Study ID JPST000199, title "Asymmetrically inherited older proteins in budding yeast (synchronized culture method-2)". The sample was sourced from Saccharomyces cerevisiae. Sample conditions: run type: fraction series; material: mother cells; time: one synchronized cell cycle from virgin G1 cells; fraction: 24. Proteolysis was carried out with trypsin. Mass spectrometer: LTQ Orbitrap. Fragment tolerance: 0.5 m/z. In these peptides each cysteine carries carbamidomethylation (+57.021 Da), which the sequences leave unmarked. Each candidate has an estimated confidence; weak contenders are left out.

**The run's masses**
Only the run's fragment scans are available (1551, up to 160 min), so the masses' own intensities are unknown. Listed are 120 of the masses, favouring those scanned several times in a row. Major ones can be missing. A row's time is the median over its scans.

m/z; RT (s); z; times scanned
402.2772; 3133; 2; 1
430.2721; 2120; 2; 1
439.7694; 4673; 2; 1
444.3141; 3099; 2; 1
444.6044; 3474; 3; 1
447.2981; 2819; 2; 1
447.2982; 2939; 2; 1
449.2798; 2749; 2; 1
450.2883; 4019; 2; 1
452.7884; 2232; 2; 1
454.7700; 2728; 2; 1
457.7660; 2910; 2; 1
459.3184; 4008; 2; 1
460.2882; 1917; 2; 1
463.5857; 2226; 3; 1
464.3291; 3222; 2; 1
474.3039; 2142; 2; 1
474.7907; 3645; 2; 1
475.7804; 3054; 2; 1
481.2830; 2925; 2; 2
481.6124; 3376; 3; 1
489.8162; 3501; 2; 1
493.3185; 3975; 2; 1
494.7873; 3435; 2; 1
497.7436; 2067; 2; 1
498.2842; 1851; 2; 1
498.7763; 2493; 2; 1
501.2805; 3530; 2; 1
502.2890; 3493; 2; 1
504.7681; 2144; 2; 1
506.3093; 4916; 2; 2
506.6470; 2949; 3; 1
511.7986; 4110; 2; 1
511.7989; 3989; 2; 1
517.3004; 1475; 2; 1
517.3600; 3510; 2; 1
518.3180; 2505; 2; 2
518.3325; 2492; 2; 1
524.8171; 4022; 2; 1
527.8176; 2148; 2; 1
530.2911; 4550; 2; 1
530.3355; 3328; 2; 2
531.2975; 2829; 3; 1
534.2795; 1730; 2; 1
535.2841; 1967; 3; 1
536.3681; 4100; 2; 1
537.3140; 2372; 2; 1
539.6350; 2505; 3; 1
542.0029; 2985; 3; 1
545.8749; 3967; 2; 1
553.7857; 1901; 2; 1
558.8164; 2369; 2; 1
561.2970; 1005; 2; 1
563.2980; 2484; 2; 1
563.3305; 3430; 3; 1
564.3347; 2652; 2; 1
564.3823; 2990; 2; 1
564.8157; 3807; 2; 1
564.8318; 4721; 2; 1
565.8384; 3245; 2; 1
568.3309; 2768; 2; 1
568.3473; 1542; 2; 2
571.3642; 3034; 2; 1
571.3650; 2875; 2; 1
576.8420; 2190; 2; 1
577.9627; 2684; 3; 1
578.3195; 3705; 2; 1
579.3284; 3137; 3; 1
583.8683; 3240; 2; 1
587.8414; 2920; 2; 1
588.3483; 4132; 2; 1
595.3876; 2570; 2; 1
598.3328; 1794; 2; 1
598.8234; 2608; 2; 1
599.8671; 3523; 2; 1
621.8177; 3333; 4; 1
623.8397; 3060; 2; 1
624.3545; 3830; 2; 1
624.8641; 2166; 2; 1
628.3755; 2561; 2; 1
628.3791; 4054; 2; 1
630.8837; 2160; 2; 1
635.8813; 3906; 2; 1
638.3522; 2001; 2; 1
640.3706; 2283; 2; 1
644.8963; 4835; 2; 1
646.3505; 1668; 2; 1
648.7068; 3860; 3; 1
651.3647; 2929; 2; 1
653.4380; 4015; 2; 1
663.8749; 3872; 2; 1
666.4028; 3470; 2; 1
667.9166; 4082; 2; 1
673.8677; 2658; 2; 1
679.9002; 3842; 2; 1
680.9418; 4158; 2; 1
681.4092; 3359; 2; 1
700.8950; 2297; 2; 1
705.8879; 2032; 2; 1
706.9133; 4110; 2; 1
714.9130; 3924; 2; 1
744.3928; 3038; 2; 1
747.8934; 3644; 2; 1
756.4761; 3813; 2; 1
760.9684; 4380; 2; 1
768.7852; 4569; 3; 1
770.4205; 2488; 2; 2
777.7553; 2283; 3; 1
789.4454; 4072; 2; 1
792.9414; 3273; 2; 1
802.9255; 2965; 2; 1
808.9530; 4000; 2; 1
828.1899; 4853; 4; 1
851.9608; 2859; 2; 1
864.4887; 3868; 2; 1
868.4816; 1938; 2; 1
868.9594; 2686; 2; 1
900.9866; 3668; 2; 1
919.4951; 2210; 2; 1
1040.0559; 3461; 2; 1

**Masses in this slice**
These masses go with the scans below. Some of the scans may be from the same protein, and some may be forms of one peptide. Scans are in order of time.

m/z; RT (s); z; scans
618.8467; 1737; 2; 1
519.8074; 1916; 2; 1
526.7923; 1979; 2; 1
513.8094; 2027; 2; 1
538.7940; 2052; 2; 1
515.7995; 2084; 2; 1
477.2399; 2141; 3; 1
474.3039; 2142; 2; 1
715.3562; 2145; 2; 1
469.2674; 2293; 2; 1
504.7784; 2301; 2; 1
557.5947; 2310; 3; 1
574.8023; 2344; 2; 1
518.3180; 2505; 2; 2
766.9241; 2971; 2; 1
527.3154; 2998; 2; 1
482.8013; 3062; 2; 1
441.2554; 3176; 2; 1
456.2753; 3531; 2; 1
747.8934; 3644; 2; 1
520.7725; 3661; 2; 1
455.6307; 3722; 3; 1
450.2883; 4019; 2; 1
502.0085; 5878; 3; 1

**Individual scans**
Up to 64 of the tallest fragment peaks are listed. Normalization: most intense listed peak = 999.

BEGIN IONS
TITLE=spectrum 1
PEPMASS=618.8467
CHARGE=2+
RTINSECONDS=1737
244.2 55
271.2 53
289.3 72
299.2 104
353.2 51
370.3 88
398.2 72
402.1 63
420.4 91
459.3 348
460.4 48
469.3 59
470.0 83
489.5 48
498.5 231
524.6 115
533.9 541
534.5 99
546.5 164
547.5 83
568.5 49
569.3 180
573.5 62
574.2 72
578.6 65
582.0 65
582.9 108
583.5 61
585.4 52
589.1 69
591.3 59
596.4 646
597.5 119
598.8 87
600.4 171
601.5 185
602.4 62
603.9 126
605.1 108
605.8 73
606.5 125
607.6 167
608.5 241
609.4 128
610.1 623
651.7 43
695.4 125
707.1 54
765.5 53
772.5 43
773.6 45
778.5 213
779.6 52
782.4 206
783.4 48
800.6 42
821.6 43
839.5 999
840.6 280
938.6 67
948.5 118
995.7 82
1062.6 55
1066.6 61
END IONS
Match: VAAGVGSVHGINR, very strong
Protein: Protein CASP (COY1, P34237)
Peaks accounted for: 839.5 -> y8; 596.4 -> y5; 610.1 -> precursor-18^2+; 533.9 -> y11^2+; 459.3 -> y4; 840.6 -> y8 M+1; 498.5 -> y10^2+; 778.5 -> b9; 782.4 -> y7; 569.3 -> y12^2+; 695.4 -> y6; 597.5 -> y5 M+1; 948.5 -> b11; 299.2 -> b4; 420.4 -> y8^2+; 370.3 -> a5; 470.0 -> y9^2+; 289.3 -> y2; 398.2 -> b5; 938.6 -> y9; 402.1 -> y3; 1066.6 -> y11; 1062.6 -> b12; 765.5 -> y7-17; 779.6 -> b9 M+1; 460.4 -> y4 M+1; 783.4 -> y7 M+1

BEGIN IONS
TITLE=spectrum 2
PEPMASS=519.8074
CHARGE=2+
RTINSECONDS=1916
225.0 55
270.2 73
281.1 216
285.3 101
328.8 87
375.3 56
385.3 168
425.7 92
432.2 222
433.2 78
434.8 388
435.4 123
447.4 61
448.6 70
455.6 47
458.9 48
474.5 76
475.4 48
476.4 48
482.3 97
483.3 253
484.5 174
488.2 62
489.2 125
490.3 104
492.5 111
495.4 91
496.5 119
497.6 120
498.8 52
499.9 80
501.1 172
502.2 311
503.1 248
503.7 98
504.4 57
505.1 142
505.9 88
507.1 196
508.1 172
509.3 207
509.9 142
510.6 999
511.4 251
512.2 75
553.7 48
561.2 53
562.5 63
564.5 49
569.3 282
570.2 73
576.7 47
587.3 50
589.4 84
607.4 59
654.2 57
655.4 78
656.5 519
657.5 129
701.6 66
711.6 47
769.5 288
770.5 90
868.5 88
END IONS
Match: GIVLSHGSIR, very strong
Protein: Ribosomal lysine N-methyltransferase 2 (RKM2, Q03942)
Peaks accounted for: 510.6 -> precursor-18^2+; 656.5 -> y6; 434.8 -> y8^2+; 769.5 -> y7; 569.3 -> y5; 432.2 -> y4; 385.3 -> y7^2+; 657.5 -> y6 M+1; 285.3 -> y5^2+; 770.5 -> y7 M+1; 868.5 -> y8; 328.8 -> y6^2+; 589.4 -> b6-18; 433.2 -> y4 M+1; 570.2 -> y5 M+1; 607.4 -> b6; 375.3 -> y3

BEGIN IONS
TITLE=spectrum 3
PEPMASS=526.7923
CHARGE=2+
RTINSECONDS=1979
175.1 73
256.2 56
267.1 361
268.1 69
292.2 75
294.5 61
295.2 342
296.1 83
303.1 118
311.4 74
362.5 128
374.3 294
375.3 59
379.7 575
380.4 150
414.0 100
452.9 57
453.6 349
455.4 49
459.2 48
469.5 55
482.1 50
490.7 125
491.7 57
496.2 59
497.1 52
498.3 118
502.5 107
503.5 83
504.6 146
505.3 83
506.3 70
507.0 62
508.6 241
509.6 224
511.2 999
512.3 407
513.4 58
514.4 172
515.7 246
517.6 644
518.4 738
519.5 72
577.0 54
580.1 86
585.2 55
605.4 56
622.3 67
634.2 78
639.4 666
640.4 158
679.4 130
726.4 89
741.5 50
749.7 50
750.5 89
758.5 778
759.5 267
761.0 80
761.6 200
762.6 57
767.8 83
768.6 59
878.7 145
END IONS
Match: VSVQTYLSR, strong
Protein: Putative transcription factor SEF1 (SEF1, P34228)
Peaks accounted for: 639.4 -> y5; 517.6 -> precursor-18^2+; 640.4 -> y5 M+1; 878.7 -> b8; 498.3 -> b5-17; 750.5 -> y6-17; 175.1 -> y1

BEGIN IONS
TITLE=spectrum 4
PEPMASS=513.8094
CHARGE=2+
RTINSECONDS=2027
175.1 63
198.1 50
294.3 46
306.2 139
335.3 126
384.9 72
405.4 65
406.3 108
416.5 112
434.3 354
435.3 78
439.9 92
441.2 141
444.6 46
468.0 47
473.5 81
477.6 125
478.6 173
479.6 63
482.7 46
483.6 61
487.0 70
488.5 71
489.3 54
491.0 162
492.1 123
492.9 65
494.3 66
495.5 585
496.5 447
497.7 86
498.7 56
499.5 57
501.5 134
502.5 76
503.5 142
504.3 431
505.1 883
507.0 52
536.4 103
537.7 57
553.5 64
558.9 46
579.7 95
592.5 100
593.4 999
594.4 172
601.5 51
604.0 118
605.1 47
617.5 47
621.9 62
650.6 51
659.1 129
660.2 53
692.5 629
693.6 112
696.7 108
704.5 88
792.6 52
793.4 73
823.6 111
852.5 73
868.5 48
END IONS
Match: no peptide assigned

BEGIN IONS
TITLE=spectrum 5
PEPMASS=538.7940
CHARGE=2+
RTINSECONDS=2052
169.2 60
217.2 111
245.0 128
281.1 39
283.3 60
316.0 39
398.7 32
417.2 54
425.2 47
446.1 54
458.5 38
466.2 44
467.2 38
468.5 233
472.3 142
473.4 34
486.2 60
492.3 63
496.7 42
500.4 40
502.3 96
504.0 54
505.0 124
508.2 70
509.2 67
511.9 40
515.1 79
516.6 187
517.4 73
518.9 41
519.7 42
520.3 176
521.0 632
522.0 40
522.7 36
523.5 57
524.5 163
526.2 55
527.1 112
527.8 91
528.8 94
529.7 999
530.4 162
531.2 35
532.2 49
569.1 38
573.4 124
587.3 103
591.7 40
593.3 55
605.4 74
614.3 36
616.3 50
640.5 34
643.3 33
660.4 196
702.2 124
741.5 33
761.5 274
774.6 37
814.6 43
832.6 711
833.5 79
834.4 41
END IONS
Match: IMATSTPISR, very strong
Protein: Phosphopantothenoylcysteine decarboxylase subunit SIS2 (SIS2, P36024)
Peaks accounted for: 529.7 -> precursor-18^2+; 832.6 -> y8; 761.5 -> y7; 660.4 -> y6; 472.3 -> y4; 245.0 -> b2; 573.4 -> y5; 217.2 -> a2; 587.3 -> b6-18; 833.5 -> y8 M+1; 605.4 -> b6; 814.6 -> y8-18; 473.4 -> y4 M+1

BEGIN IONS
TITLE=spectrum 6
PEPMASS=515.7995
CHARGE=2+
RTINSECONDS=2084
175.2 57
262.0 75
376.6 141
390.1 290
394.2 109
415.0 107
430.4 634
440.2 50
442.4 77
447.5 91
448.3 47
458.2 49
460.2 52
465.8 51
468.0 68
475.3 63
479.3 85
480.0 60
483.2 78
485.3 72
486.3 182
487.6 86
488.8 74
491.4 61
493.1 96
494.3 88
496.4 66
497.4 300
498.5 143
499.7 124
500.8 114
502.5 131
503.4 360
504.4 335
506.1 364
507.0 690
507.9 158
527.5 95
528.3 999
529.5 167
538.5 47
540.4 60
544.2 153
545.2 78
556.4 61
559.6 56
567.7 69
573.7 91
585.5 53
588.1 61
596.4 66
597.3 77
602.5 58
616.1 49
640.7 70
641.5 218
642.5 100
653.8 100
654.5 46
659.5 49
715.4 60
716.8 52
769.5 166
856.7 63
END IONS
Match: FNQIPLHR(+6), strong
Protein: Probable 26S proteasome regulatory subunit p28 (NAS6, P50086)
Peaks accounted for: 528.3 -> y4; 507.0 -> precursor-18^2+; 503.4 -> b4; 390.1 -> b3; 641.5 -> y5; 486.3 -> b4-17; 529.5 -> y4 M+1; 769.5 -> y6; 642.5 -> y5 M+1; 262.0 -> b2; 485.3 -> b4-18; 475.3 -> a4

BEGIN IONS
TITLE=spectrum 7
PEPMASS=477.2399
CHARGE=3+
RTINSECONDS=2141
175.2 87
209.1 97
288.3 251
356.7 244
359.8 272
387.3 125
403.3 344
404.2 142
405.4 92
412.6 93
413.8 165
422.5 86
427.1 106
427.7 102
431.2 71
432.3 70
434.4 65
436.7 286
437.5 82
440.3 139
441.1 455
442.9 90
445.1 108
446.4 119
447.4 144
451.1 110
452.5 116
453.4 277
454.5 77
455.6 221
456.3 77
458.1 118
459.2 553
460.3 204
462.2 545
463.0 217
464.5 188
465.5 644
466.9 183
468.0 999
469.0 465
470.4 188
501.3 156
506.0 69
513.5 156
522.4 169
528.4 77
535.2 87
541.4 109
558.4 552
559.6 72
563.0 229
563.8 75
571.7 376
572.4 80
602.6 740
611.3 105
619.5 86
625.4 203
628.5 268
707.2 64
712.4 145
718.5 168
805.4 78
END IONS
Match: AHPTAFSCGNVIR, very strong
Protein: Translation initiation factor eIF2B subunit beta (GCD7, P32502)
Peaks accounted for: 465.5 -> b9^2+; 558.4 -> y5; 571.7 -> b11^2+; 403.3 -> y7^2+; 436.7 -> b8^2+; 359.8 -> y6^2+; 628.5 -> b12^2+; 288.3 -> y2; 356.7 -> b7^2+; 563.0 -> y10^2+ or b11-18^2+; 625.4 -> b6; 522.4 -> b10^2+; 718.5 -> y6; 501.3 -> y4; 712.4 -> b7; 387.3 -> y3; 611.3 -> y11^2+; 209.1 -> b2; 175.2 -> y1; 805.4 -> y7; 456.3 -> b9-18^2+

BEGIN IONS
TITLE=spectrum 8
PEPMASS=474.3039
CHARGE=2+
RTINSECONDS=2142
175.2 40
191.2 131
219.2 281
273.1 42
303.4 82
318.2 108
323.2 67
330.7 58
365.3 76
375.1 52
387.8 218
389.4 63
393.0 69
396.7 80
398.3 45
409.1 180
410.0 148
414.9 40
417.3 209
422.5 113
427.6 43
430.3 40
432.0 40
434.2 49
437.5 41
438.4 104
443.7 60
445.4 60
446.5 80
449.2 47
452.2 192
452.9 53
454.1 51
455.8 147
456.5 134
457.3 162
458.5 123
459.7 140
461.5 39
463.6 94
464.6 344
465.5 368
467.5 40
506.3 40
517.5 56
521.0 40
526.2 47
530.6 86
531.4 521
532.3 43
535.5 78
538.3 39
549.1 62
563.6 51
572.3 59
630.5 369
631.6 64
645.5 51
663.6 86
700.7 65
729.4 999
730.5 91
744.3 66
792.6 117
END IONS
Match: none found

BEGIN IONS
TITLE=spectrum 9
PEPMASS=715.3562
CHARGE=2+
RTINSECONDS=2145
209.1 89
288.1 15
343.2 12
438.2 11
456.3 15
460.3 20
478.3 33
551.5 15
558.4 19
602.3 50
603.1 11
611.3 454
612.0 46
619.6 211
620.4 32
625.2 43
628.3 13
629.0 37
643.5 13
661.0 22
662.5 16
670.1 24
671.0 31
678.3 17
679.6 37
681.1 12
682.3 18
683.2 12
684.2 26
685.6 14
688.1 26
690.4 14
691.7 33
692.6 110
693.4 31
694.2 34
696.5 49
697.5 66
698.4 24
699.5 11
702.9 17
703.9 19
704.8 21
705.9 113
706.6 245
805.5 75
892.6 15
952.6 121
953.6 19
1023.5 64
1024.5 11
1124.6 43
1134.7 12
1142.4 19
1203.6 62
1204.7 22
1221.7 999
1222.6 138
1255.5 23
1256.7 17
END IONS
Same neutral mass as scan 7, in a different charge state and at about the same time. The peaks in common include that scan's b2, b6, y5, y7 and y11^2+.
Match: AHPTAFSCGNVIR, very strong
Protein: Translation initiation factor eIF2B subunit beta (GCD7, P32502)
Peaks accounted for: 1221.7 -> y11; 611.3 -> y11^2+; 706.6 -> precursor-18^2+; 1222.6 -> y11 M+1; 952.6 -> y8; 209.1 -> b2; 805.5 -> y7; 1023.5 -> y9; 1203.6 -> y11-18; 625.2 -> b6; 478.3 -> b5; 671.0 -> y12-18^2+; 1204.7 -> y11-18 M+1; 460.3 -> b5-18; 953.6 -> y8 M+1; 558.4 -> y5; 1024.5 -> y9 M+1

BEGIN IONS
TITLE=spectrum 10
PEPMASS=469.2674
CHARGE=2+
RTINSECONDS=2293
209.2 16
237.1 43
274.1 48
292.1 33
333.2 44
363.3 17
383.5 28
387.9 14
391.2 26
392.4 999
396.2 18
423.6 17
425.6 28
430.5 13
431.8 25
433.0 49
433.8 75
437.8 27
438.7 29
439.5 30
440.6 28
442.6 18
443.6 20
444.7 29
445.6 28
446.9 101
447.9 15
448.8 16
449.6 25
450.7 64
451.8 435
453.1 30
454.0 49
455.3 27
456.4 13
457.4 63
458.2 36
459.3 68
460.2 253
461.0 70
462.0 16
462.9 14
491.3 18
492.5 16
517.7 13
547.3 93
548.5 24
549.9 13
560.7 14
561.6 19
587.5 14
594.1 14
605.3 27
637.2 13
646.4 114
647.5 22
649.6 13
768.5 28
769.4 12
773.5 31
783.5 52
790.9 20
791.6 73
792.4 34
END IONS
Match: GPHVTLWK, very strong
Protein: U3 small nucleolar RNA-associated protein 7 (UTP7, P40055)
Peaks accounted for: 392.4 -> y6^2+; 460.2 -> precursor-18^2+; 646.4 -> y5; 547.3 -> y4; 791.6 -> b7; 783.5 -> y6; 333.2 -> y2; 792.4 -> b7 M+1; 292.1 -> b3; 773.5 -> b7-18; 605.3 -> b6; 391.2 -> b4; 548.5 -> y4 M+1; 647.5 -> y5 M+1

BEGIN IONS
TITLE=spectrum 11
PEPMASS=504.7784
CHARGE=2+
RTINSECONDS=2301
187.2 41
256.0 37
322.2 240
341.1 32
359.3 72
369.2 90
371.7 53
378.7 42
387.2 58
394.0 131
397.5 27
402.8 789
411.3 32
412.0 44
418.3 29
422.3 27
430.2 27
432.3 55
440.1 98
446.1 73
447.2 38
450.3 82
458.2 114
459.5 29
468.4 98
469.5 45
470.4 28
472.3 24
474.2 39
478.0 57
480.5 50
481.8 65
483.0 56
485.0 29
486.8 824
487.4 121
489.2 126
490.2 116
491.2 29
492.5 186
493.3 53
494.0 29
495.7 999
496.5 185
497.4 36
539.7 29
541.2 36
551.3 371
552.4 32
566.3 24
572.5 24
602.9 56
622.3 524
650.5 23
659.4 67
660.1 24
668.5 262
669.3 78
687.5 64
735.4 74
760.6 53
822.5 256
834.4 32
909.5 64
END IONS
Match: VSSIATQFR, very strong
Protein: tRNA (guanine(37)-N(1))-methyltransferase (TRM5, P38793)
Peaks accounted for: 495.7 -> precursor-18^2+; 402.8 -> y7-18^2+; 622.3 -> y5; 551.3 -> y4; 822.5 -> y7; 322.2 -> y2; 458.2 -> b5; 369.2 -> b4-18; 450.3 -> y3; 735.4 -> y6; 659.4 -> a7; 909.5 -> y8; 687.5 -> b7; 387.2 -> b4; 187.2 -> b2; 834.4 -> b8; 552.4 -> y4 M+1

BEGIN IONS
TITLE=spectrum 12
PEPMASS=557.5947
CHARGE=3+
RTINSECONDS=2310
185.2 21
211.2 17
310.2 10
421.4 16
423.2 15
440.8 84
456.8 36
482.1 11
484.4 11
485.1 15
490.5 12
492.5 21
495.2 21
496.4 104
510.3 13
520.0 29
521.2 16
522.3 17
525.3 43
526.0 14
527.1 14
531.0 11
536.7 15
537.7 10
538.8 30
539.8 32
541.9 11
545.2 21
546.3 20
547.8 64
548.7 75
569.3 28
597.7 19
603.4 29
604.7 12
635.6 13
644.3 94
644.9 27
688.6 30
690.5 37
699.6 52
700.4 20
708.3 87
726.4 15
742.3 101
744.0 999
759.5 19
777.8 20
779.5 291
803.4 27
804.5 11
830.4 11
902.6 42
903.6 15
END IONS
Match: IAAQCCHAALSCFR(+6), very strong
Protein: Peptidyl-tRNA hydrolase 2 (PTH2, P34222)
Peaks accounted for: 744.0 -> y12^2+; 779.5 -> y13^2+; 496.4 -> y12^3+; 742.3 -> y6-17; 644.3 -> y10^2+; 708.3 -> y11^2+; 548.7 -> b10^2+; 456.8 -> b8^2+; 539.8 -> b10-18^2+; 520.0 -> y13^3+; 492.5 -> b9^2+; 185.2 -> b2

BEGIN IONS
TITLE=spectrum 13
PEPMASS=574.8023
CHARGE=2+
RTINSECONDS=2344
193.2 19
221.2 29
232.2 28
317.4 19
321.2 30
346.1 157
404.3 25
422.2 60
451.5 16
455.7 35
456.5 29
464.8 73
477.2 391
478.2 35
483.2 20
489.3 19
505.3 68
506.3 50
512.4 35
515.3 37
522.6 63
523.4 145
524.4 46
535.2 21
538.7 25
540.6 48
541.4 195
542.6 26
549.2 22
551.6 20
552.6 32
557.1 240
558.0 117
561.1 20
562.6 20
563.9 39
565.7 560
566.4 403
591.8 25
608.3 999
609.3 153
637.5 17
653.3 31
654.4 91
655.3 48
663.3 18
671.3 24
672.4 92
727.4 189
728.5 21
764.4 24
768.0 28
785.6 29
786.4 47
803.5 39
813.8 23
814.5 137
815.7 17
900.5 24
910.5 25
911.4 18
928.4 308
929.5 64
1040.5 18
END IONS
Match: none found

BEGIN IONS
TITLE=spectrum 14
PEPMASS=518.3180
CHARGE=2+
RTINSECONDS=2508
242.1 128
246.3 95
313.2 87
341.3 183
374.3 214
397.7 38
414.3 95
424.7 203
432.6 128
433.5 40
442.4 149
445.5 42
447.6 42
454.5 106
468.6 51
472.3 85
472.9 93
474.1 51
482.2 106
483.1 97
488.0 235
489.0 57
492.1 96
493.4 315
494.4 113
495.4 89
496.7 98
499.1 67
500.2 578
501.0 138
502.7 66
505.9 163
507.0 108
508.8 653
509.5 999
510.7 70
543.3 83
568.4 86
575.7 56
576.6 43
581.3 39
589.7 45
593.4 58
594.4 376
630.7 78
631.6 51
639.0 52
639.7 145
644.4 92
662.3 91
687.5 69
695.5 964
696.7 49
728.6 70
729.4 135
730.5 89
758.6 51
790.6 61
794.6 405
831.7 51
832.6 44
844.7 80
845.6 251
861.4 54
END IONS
Match: AGIVTTLQAR(+6), very strong
Protein: DNA replication licensing factor MCM2 (MCM2, P29469)
Peaks accounted for: 509.5 -> precursor-18^2+; 695.5 -> y6; 794.6 -> y7; 594.4 -> y5; 493.4 -> y4; 341.3 -> b4; 442.4 -> b5; 242.1 -> b3; 494.4 -> y4 M+1; 454.5 -> y8^2+; 313.2 -> a4; 543.3 -> b6

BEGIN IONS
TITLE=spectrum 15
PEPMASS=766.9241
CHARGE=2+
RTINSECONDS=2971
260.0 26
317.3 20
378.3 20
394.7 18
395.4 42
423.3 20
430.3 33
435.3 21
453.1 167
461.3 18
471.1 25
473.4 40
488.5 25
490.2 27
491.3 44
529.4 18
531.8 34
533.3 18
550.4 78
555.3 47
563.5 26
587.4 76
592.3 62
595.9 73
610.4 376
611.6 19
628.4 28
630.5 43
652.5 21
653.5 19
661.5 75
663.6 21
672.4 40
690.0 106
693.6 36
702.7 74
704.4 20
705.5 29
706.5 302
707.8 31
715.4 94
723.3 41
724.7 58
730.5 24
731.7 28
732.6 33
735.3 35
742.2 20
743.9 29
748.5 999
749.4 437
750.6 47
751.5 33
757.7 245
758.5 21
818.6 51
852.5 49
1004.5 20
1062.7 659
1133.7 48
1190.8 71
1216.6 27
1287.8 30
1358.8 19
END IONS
Match: GPGMGAPLHSVVIAAR, very strong
Protein: tRNA N6-adenosine threonylcarbamoyltransferase (KAE1, P36132)
Peaks accounted for: 1062.7 -> y10; 610.4 -> y6-18; 757.7 -> precursor-18^2+; 453.1 -> b6-18 or b10^2+; 690.0 -> y14^2+; 715.4 -> y7; 550.4 -> b7-18; 661.5 -> y13^2+; 595.9 -> y12^2+; 1190.8 -> y12; 818.6 -> b9; 852.5 -> y8; 1133.7 -> y11; 430.3 -> y4; 1287.8 -> b14; 628.4 -> y6; 1216.6 -> b13; 471.1 -> b6; 1004.5 -> b11; 317.3 -> y3; 611.6 -> y6-18 M+1; 1358.8 -> b15; 529.4 -> y5

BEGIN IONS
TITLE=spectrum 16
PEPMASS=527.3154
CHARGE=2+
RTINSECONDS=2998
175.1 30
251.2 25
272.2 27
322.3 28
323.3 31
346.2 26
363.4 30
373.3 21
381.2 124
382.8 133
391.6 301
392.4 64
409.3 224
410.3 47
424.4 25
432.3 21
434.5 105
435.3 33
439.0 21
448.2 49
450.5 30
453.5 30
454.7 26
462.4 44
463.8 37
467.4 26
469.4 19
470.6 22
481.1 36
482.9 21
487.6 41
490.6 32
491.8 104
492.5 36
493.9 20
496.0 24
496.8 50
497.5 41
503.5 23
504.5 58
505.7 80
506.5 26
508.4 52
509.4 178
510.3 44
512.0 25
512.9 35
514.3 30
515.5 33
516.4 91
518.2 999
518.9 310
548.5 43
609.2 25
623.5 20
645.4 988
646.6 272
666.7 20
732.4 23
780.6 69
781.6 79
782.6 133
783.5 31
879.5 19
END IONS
Match: ASLHPLLFR, very strong
Protein: ATP-dependent helicase FUN30 (FUN30, P31380)
Peaks accounted for: 518.2 -> precursor-18^2+; 645.4 -> y5; 391.6 -> y6^2+; 646.6 -> y5 M+1; 409.3 -> b4; 782.6 -> y6; 381.2 -> a4; 491.8 -> y8^2+; 410.3 -> b4 M+1; 548.5 -> y4; 783.5 -> y6 M+1; 175.1 -> y1; 322.3 -> y2; 272.2 -> b3; 732.4 -> b7; 879.5 -> b8

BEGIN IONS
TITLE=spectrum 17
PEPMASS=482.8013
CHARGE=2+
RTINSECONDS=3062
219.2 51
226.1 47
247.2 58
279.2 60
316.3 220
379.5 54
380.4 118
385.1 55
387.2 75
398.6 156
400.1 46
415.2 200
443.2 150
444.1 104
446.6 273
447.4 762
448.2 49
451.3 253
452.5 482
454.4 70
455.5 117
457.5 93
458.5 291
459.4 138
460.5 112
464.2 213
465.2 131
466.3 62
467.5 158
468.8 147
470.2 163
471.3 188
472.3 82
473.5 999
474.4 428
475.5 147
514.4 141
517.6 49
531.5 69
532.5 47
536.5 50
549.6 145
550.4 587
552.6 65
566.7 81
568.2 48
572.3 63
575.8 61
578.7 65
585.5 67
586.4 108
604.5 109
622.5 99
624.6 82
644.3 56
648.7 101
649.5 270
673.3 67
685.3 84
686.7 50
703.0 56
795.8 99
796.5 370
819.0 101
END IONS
Match: APFVVALNK(+6), very strong
Protein: Eukaryotic translation initiation factor 5B (FUN12, P39730)
Peaks accounted for: 473.5 -> precursor-18^2+; 447.4 -> y8^2+; 550.4 -> y5; 796.5 -> y7; 649.5 -> y6; 451.3 -> y4; 316.3 -> b3; 415.2 -> b4; 514.4 -> b5; 380.4 -> y3; 585.5 -> b6

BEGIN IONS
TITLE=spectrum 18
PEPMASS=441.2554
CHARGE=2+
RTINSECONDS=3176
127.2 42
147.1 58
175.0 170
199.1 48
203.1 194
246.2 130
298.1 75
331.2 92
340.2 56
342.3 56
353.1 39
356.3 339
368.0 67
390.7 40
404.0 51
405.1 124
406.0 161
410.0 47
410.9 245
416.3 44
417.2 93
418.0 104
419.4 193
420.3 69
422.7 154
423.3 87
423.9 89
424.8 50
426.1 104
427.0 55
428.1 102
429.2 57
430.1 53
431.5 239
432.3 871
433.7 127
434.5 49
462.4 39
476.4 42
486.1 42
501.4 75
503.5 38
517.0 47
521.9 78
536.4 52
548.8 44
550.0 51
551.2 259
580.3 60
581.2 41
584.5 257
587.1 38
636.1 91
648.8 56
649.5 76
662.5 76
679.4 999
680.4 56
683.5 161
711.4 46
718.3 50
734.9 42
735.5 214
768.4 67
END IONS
Match: AMQWLVK(+6), strong
Protein: Metacaspase-1 (MCA1, Q08601)
Peaks accounted for: 679.4 -> y5; 432.3 -> precursor-18^2+; 551.2 -> y4; 203.1 -> b2; 175.0 -> a2; 406.0 -> y6^2+; 331.2 -> b3; 680.4 -> y5 M+1; 711.4 -> b6-18

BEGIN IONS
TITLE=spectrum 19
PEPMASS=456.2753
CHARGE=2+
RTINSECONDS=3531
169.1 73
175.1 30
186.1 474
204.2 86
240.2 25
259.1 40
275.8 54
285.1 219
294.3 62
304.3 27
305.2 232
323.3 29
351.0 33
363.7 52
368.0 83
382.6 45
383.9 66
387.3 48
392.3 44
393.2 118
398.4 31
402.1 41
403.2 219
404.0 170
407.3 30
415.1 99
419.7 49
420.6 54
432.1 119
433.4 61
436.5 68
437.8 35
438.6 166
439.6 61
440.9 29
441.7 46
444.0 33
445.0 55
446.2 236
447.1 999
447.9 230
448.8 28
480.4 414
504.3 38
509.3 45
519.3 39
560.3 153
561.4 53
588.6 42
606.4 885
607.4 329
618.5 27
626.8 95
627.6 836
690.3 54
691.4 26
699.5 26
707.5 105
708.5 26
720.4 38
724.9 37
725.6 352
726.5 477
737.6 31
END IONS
Match: ANVFSVLR(+6), very strong
Protein: Myosin-2 (MYO2, P19524)
Peaks accounted for: 447.1 -> precursor-18^2+; 627.6 -> y5; 726.5 -> y6; 186.1 -> b2; 480.4 -> y4; 285.1 -> b3; 432.1 -> b4; 393.2 -> y3; 169.1 -> b2-17; 294.3 -> y2; 519.3 -> b5

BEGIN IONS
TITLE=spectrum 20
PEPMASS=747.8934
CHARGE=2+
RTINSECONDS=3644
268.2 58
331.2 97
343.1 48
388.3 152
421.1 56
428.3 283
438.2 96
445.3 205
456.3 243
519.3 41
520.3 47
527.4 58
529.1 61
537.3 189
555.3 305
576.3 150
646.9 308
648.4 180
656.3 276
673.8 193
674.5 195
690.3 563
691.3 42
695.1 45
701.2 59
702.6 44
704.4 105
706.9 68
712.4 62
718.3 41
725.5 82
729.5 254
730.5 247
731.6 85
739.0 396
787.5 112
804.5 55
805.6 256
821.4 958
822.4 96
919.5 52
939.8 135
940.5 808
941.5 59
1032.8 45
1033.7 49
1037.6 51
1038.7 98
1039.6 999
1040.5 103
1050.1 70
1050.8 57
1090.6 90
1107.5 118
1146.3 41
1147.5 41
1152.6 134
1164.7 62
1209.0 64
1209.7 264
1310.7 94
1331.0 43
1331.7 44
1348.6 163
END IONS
Match: SPTGIVLMNMGGPSK(+6), strong
Protein: Ferrochelatase, mitochondrial (HEM15, P16622)
Peaks accounted for: 1039.6 -> y10; 940.5 -> y9; 739.0 -> precursor-18^2+; 646.9 -> y13-18^2+; 555.3 -> b6; 428.3 -> a5; 1209.7 -> y12; 456.3 -> b5; 537.3 -> b6-18; 1152.6 -> y11; 704.4 -> y14^2+; 1040.5 -> y10 M+1; 438.2 -> b5-18; 1310.7 -> y13; 941.5 -> y9 M+1; 268.2 -> b3-18; 527.4 -> a6; 343.1 -> b4; 520.3 -> y10^2+

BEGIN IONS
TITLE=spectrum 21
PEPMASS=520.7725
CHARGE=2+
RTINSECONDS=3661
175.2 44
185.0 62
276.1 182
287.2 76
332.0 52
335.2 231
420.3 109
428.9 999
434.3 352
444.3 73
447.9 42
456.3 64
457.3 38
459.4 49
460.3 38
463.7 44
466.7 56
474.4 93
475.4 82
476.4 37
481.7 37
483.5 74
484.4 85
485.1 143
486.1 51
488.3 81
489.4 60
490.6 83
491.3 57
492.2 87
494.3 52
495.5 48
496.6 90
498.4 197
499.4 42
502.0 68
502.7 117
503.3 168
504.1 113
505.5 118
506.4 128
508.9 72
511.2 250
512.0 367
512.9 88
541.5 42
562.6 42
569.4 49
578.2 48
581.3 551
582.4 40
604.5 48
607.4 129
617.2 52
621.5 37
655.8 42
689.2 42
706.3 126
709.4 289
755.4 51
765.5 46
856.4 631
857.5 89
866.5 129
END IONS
Match: AIFQFVCR, very strong
Protein: Proteasome component ECM29 (ECM29, P38737)
Peaks accounted for: 428.9 -> y6^2+; 856.4 -> y6; 581.3 -> y4; 512.0 -> precursor-18^2+; 434.3 -> y3; 709.4 -> y5; 335.2 -> y2; 866.5 -> b7; 607.4 -> b5; 706.3 -> b6; 857.5 -> y6 M+1; 175.2 -> y1; 582.4 -> y4 M+1; 460.3 -> b4

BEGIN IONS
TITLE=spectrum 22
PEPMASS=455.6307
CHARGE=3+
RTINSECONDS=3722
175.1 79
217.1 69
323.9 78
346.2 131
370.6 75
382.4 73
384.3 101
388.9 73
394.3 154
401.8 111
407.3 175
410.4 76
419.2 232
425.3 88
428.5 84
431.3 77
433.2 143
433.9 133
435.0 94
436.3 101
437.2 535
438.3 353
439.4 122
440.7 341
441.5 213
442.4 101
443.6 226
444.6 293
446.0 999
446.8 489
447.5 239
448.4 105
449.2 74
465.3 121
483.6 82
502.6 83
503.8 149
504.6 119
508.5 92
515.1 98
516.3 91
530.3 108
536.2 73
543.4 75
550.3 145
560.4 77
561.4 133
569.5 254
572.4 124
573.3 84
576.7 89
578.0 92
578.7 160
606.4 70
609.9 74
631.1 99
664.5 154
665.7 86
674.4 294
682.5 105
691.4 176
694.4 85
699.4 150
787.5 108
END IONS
Match: NIHPVIIIQALK(+6), very strong
Protein: T-complex protein 1 subunit gamma (CCT3, P39077)
Peaks accounted for: 674.4 -> b6; 569.5 -> y10^2+; 691.4 -> y6; 550.3 -> b10^2+; 561.4 -> b5 or y5-17; 346.2 -> y6^2+; 465.3 -> y4; 787.5 -> b7; 515.1 -> b9^2+; 543.4 -> b5-18

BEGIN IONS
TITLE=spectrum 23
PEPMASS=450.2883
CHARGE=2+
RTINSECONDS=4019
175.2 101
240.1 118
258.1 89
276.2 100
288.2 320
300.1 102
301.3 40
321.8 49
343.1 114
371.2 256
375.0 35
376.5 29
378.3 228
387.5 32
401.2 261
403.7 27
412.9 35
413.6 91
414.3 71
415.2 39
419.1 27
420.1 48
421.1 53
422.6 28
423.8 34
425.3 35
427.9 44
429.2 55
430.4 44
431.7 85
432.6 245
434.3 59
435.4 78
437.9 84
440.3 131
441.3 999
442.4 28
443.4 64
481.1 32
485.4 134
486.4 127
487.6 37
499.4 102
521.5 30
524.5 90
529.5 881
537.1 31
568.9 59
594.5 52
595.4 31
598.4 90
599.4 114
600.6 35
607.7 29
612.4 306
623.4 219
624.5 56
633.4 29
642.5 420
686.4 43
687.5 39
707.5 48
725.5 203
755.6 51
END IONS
Match: GSLIQLLR, strong
Peaks accounted for: 441.3 -> precursor-18^2+; 529.5 -> y4; 642.5 -> y5; 288.2 -> y2; 612.4 -> b6; 401.2 -> y3; 371.2 -> b4; 378.3 -> y6^2+; 725.5 -> b7; 240.1 -> b3-18; 499.4 -> b5; 175.2 -> y1; 258.1 -> b3; 594.5 -> b6-18; 755.6 -> y6; 707.5 -> b7-18

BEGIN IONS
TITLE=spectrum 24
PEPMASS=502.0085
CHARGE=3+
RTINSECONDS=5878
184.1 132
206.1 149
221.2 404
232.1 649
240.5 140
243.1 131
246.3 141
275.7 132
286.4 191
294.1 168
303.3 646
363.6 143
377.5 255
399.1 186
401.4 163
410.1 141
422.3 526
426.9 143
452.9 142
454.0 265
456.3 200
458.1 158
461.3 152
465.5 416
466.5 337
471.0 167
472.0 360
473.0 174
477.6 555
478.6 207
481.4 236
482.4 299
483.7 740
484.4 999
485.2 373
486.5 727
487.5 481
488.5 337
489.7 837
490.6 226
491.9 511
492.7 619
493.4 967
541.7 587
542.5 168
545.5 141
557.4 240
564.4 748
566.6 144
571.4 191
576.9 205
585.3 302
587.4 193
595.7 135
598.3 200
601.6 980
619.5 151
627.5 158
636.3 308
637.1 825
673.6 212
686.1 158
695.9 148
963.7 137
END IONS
Match: not identified

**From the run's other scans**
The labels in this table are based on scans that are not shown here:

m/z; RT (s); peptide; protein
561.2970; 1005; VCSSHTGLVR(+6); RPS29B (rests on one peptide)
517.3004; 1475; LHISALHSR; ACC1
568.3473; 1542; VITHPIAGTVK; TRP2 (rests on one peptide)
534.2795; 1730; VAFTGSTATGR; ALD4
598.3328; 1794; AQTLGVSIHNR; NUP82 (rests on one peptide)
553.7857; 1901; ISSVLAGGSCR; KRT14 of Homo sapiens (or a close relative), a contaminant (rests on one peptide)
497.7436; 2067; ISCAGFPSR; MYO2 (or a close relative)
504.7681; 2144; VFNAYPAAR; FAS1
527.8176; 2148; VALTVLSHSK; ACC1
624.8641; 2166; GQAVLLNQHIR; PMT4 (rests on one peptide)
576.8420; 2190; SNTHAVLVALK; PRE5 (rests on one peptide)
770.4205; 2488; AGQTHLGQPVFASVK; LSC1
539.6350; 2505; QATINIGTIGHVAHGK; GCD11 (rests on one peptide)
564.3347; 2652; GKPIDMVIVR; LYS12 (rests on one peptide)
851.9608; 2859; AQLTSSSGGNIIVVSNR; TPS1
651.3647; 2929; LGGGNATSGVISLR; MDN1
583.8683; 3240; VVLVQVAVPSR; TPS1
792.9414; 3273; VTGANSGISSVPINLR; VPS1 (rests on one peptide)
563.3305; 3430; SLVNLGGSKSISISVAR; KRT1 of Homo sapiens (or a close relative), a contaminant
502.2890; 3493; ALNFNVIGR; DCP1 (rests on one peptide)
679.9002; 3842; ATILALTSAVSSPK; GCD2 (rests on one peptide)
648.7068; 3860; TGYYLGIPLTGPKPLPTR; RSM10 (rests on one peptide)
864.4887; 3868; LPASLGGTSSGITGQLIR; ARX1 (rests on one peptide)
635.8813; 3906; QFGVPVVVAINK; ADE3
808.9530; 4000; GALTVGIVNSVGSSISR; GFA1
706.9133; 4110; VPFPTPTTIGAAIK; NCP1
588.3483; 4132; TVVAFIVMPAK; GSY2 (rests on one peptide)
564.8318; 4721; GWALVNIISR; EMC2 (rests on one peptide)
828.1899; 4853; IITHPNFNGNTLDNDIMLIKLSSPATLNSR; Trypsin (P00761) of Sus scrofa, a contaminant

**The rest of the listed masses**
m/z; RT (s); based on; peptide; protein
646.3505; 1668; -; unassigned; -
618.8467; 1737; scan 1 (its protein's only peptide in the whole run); VAAGVGSVHGINR; COY1 (rests on one peptide)
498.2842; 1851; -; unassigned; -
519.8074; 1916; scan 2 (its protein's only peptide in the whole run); GIVLSHGSIR; RKM2 (rests on one peptide)
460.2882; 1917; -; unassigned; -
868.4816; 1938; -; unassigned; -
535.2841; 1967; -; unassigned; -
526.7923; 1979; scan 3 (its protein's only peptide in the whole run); VSVQTYLSR; SEF1 (rests on one peptide)
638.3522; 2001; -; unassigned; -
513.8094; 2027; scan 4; unassigned; -
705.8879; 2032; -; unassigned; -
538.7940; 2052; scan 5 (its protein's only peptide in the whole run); IMATSTPISR; SIS2 (rests on one peptide)
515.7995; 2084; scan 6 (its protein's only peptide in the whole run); FNQIPLHR(+6); NAS6 (rests on one peptide)
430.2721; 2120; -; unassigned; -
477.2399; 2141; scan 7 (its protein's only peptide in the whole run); AHPTAFSCGNVIR; GCD7 (rests on one peptide)
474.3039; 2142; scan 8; unassigned; -
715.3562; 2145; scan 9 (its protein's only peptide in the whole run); AHPTAFSCGNVIR; GCD7 (rests on one peptide)
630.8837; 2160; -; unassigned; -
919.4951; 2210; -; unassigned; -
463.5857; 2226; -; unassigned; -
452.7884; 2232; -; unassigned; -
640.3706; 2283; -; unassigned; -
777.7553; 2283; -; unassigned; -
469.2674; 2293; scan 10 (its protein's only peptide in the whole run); GPHVTLWK; UTP7 (rests on one peptide)
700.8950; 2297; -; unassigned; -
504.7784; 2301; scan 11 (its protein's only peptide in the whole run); VSSIATQFR; TRM5 (rests on one peptide)
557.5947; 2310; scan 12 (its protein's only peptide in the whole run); IAAQCCHAALSCFR(+6); PTH2 (rests on one peptide)
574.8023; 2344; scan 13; unassigned; -
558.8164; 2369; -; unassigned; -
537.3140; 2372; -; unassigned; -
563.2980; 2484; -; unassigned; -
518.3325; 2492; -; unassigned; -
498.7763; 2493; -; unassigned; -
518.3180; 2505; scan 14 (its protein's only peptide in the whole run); AGIVTTLQAR(+6); MCM2 (rests on one peptide)
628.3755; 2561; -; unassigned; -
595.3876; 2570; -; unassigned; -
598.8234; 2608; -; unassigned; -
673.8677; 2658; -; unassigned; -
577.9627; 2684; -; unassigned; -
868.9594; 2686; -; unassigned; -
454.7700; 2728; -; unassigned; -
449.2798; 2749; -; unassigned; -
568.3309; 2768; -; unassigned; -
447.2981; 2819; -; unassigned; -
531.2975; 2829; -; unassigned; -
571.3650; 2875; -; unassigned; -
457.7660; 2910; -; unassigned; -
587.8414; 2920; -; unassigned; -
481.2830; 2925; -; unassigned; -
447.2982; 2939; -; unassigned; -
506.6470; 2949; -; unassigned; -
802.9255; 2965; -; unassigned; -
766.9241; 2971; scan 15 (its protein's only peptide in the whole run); GPGMGAPLHSVVIAAR; KAE1 (rests on one peptide)
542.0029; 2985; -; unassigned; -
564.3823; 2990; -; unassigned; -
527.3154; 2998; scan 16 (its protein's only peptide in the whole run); ASLHPLLFR; FUN30 (rests on one peptide)
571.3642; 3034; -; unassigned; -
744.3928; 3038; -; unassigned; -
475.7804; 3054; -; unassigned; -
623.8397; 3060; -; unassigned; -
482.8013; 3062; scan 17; APFVVALNK(+6); FUN12
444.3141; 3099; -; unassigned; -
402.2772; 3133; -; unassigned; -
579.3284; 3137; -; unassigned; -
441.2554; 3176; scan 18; AMQWLVK(+6); MCA1
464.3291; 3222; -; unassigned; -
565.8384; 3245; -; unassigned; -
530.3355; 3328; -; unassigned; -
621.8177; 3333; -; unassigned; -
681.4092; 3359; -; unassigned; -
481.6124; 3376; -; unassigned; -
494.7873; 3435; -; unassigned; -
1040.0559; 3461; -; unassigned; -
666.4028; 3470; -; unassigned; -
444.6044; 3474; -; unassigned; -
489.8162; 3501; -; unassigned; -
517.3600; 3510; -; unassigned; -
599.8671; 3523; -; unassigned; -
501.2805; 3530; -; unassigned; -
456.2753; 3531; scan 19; ANVFSVLR(+6); MYO2
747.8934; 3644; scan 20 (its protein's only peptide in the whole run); SPTGIVLMNMGGPSK(+6); HEM15 (rests on one peptide)
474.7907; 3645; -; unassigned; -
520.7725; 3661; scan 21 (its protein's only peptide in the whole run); AIFQFVCR; ECM29 (rests on one peptide)
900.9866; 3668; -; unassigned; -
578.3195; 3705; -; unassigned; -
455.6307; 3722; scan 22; NIHPVIIIQALK(+6); CCT3
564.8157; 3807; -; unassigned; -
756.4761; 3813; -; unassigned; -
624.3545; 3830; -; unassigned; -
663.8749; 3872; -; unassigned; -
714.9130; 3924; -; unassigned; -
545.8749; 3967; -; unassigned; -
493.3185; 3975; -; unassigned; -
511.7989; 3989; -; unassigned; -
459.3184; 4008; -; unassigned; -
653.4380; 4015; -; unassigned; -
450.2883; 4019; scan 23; GSLIQLLR; -
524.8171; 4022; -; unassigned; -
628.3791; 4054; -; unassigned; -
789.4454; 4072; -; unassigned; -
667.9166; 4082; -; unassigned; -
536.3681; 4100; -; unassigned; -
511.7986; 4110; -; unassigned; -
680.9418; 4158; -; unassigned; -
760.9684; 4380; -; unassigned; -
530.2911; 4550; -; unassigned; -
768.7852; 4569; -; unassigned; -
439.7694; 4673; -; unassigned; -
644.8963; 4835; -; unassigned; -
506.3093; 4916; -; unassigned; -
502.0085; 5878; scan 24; unassigned; -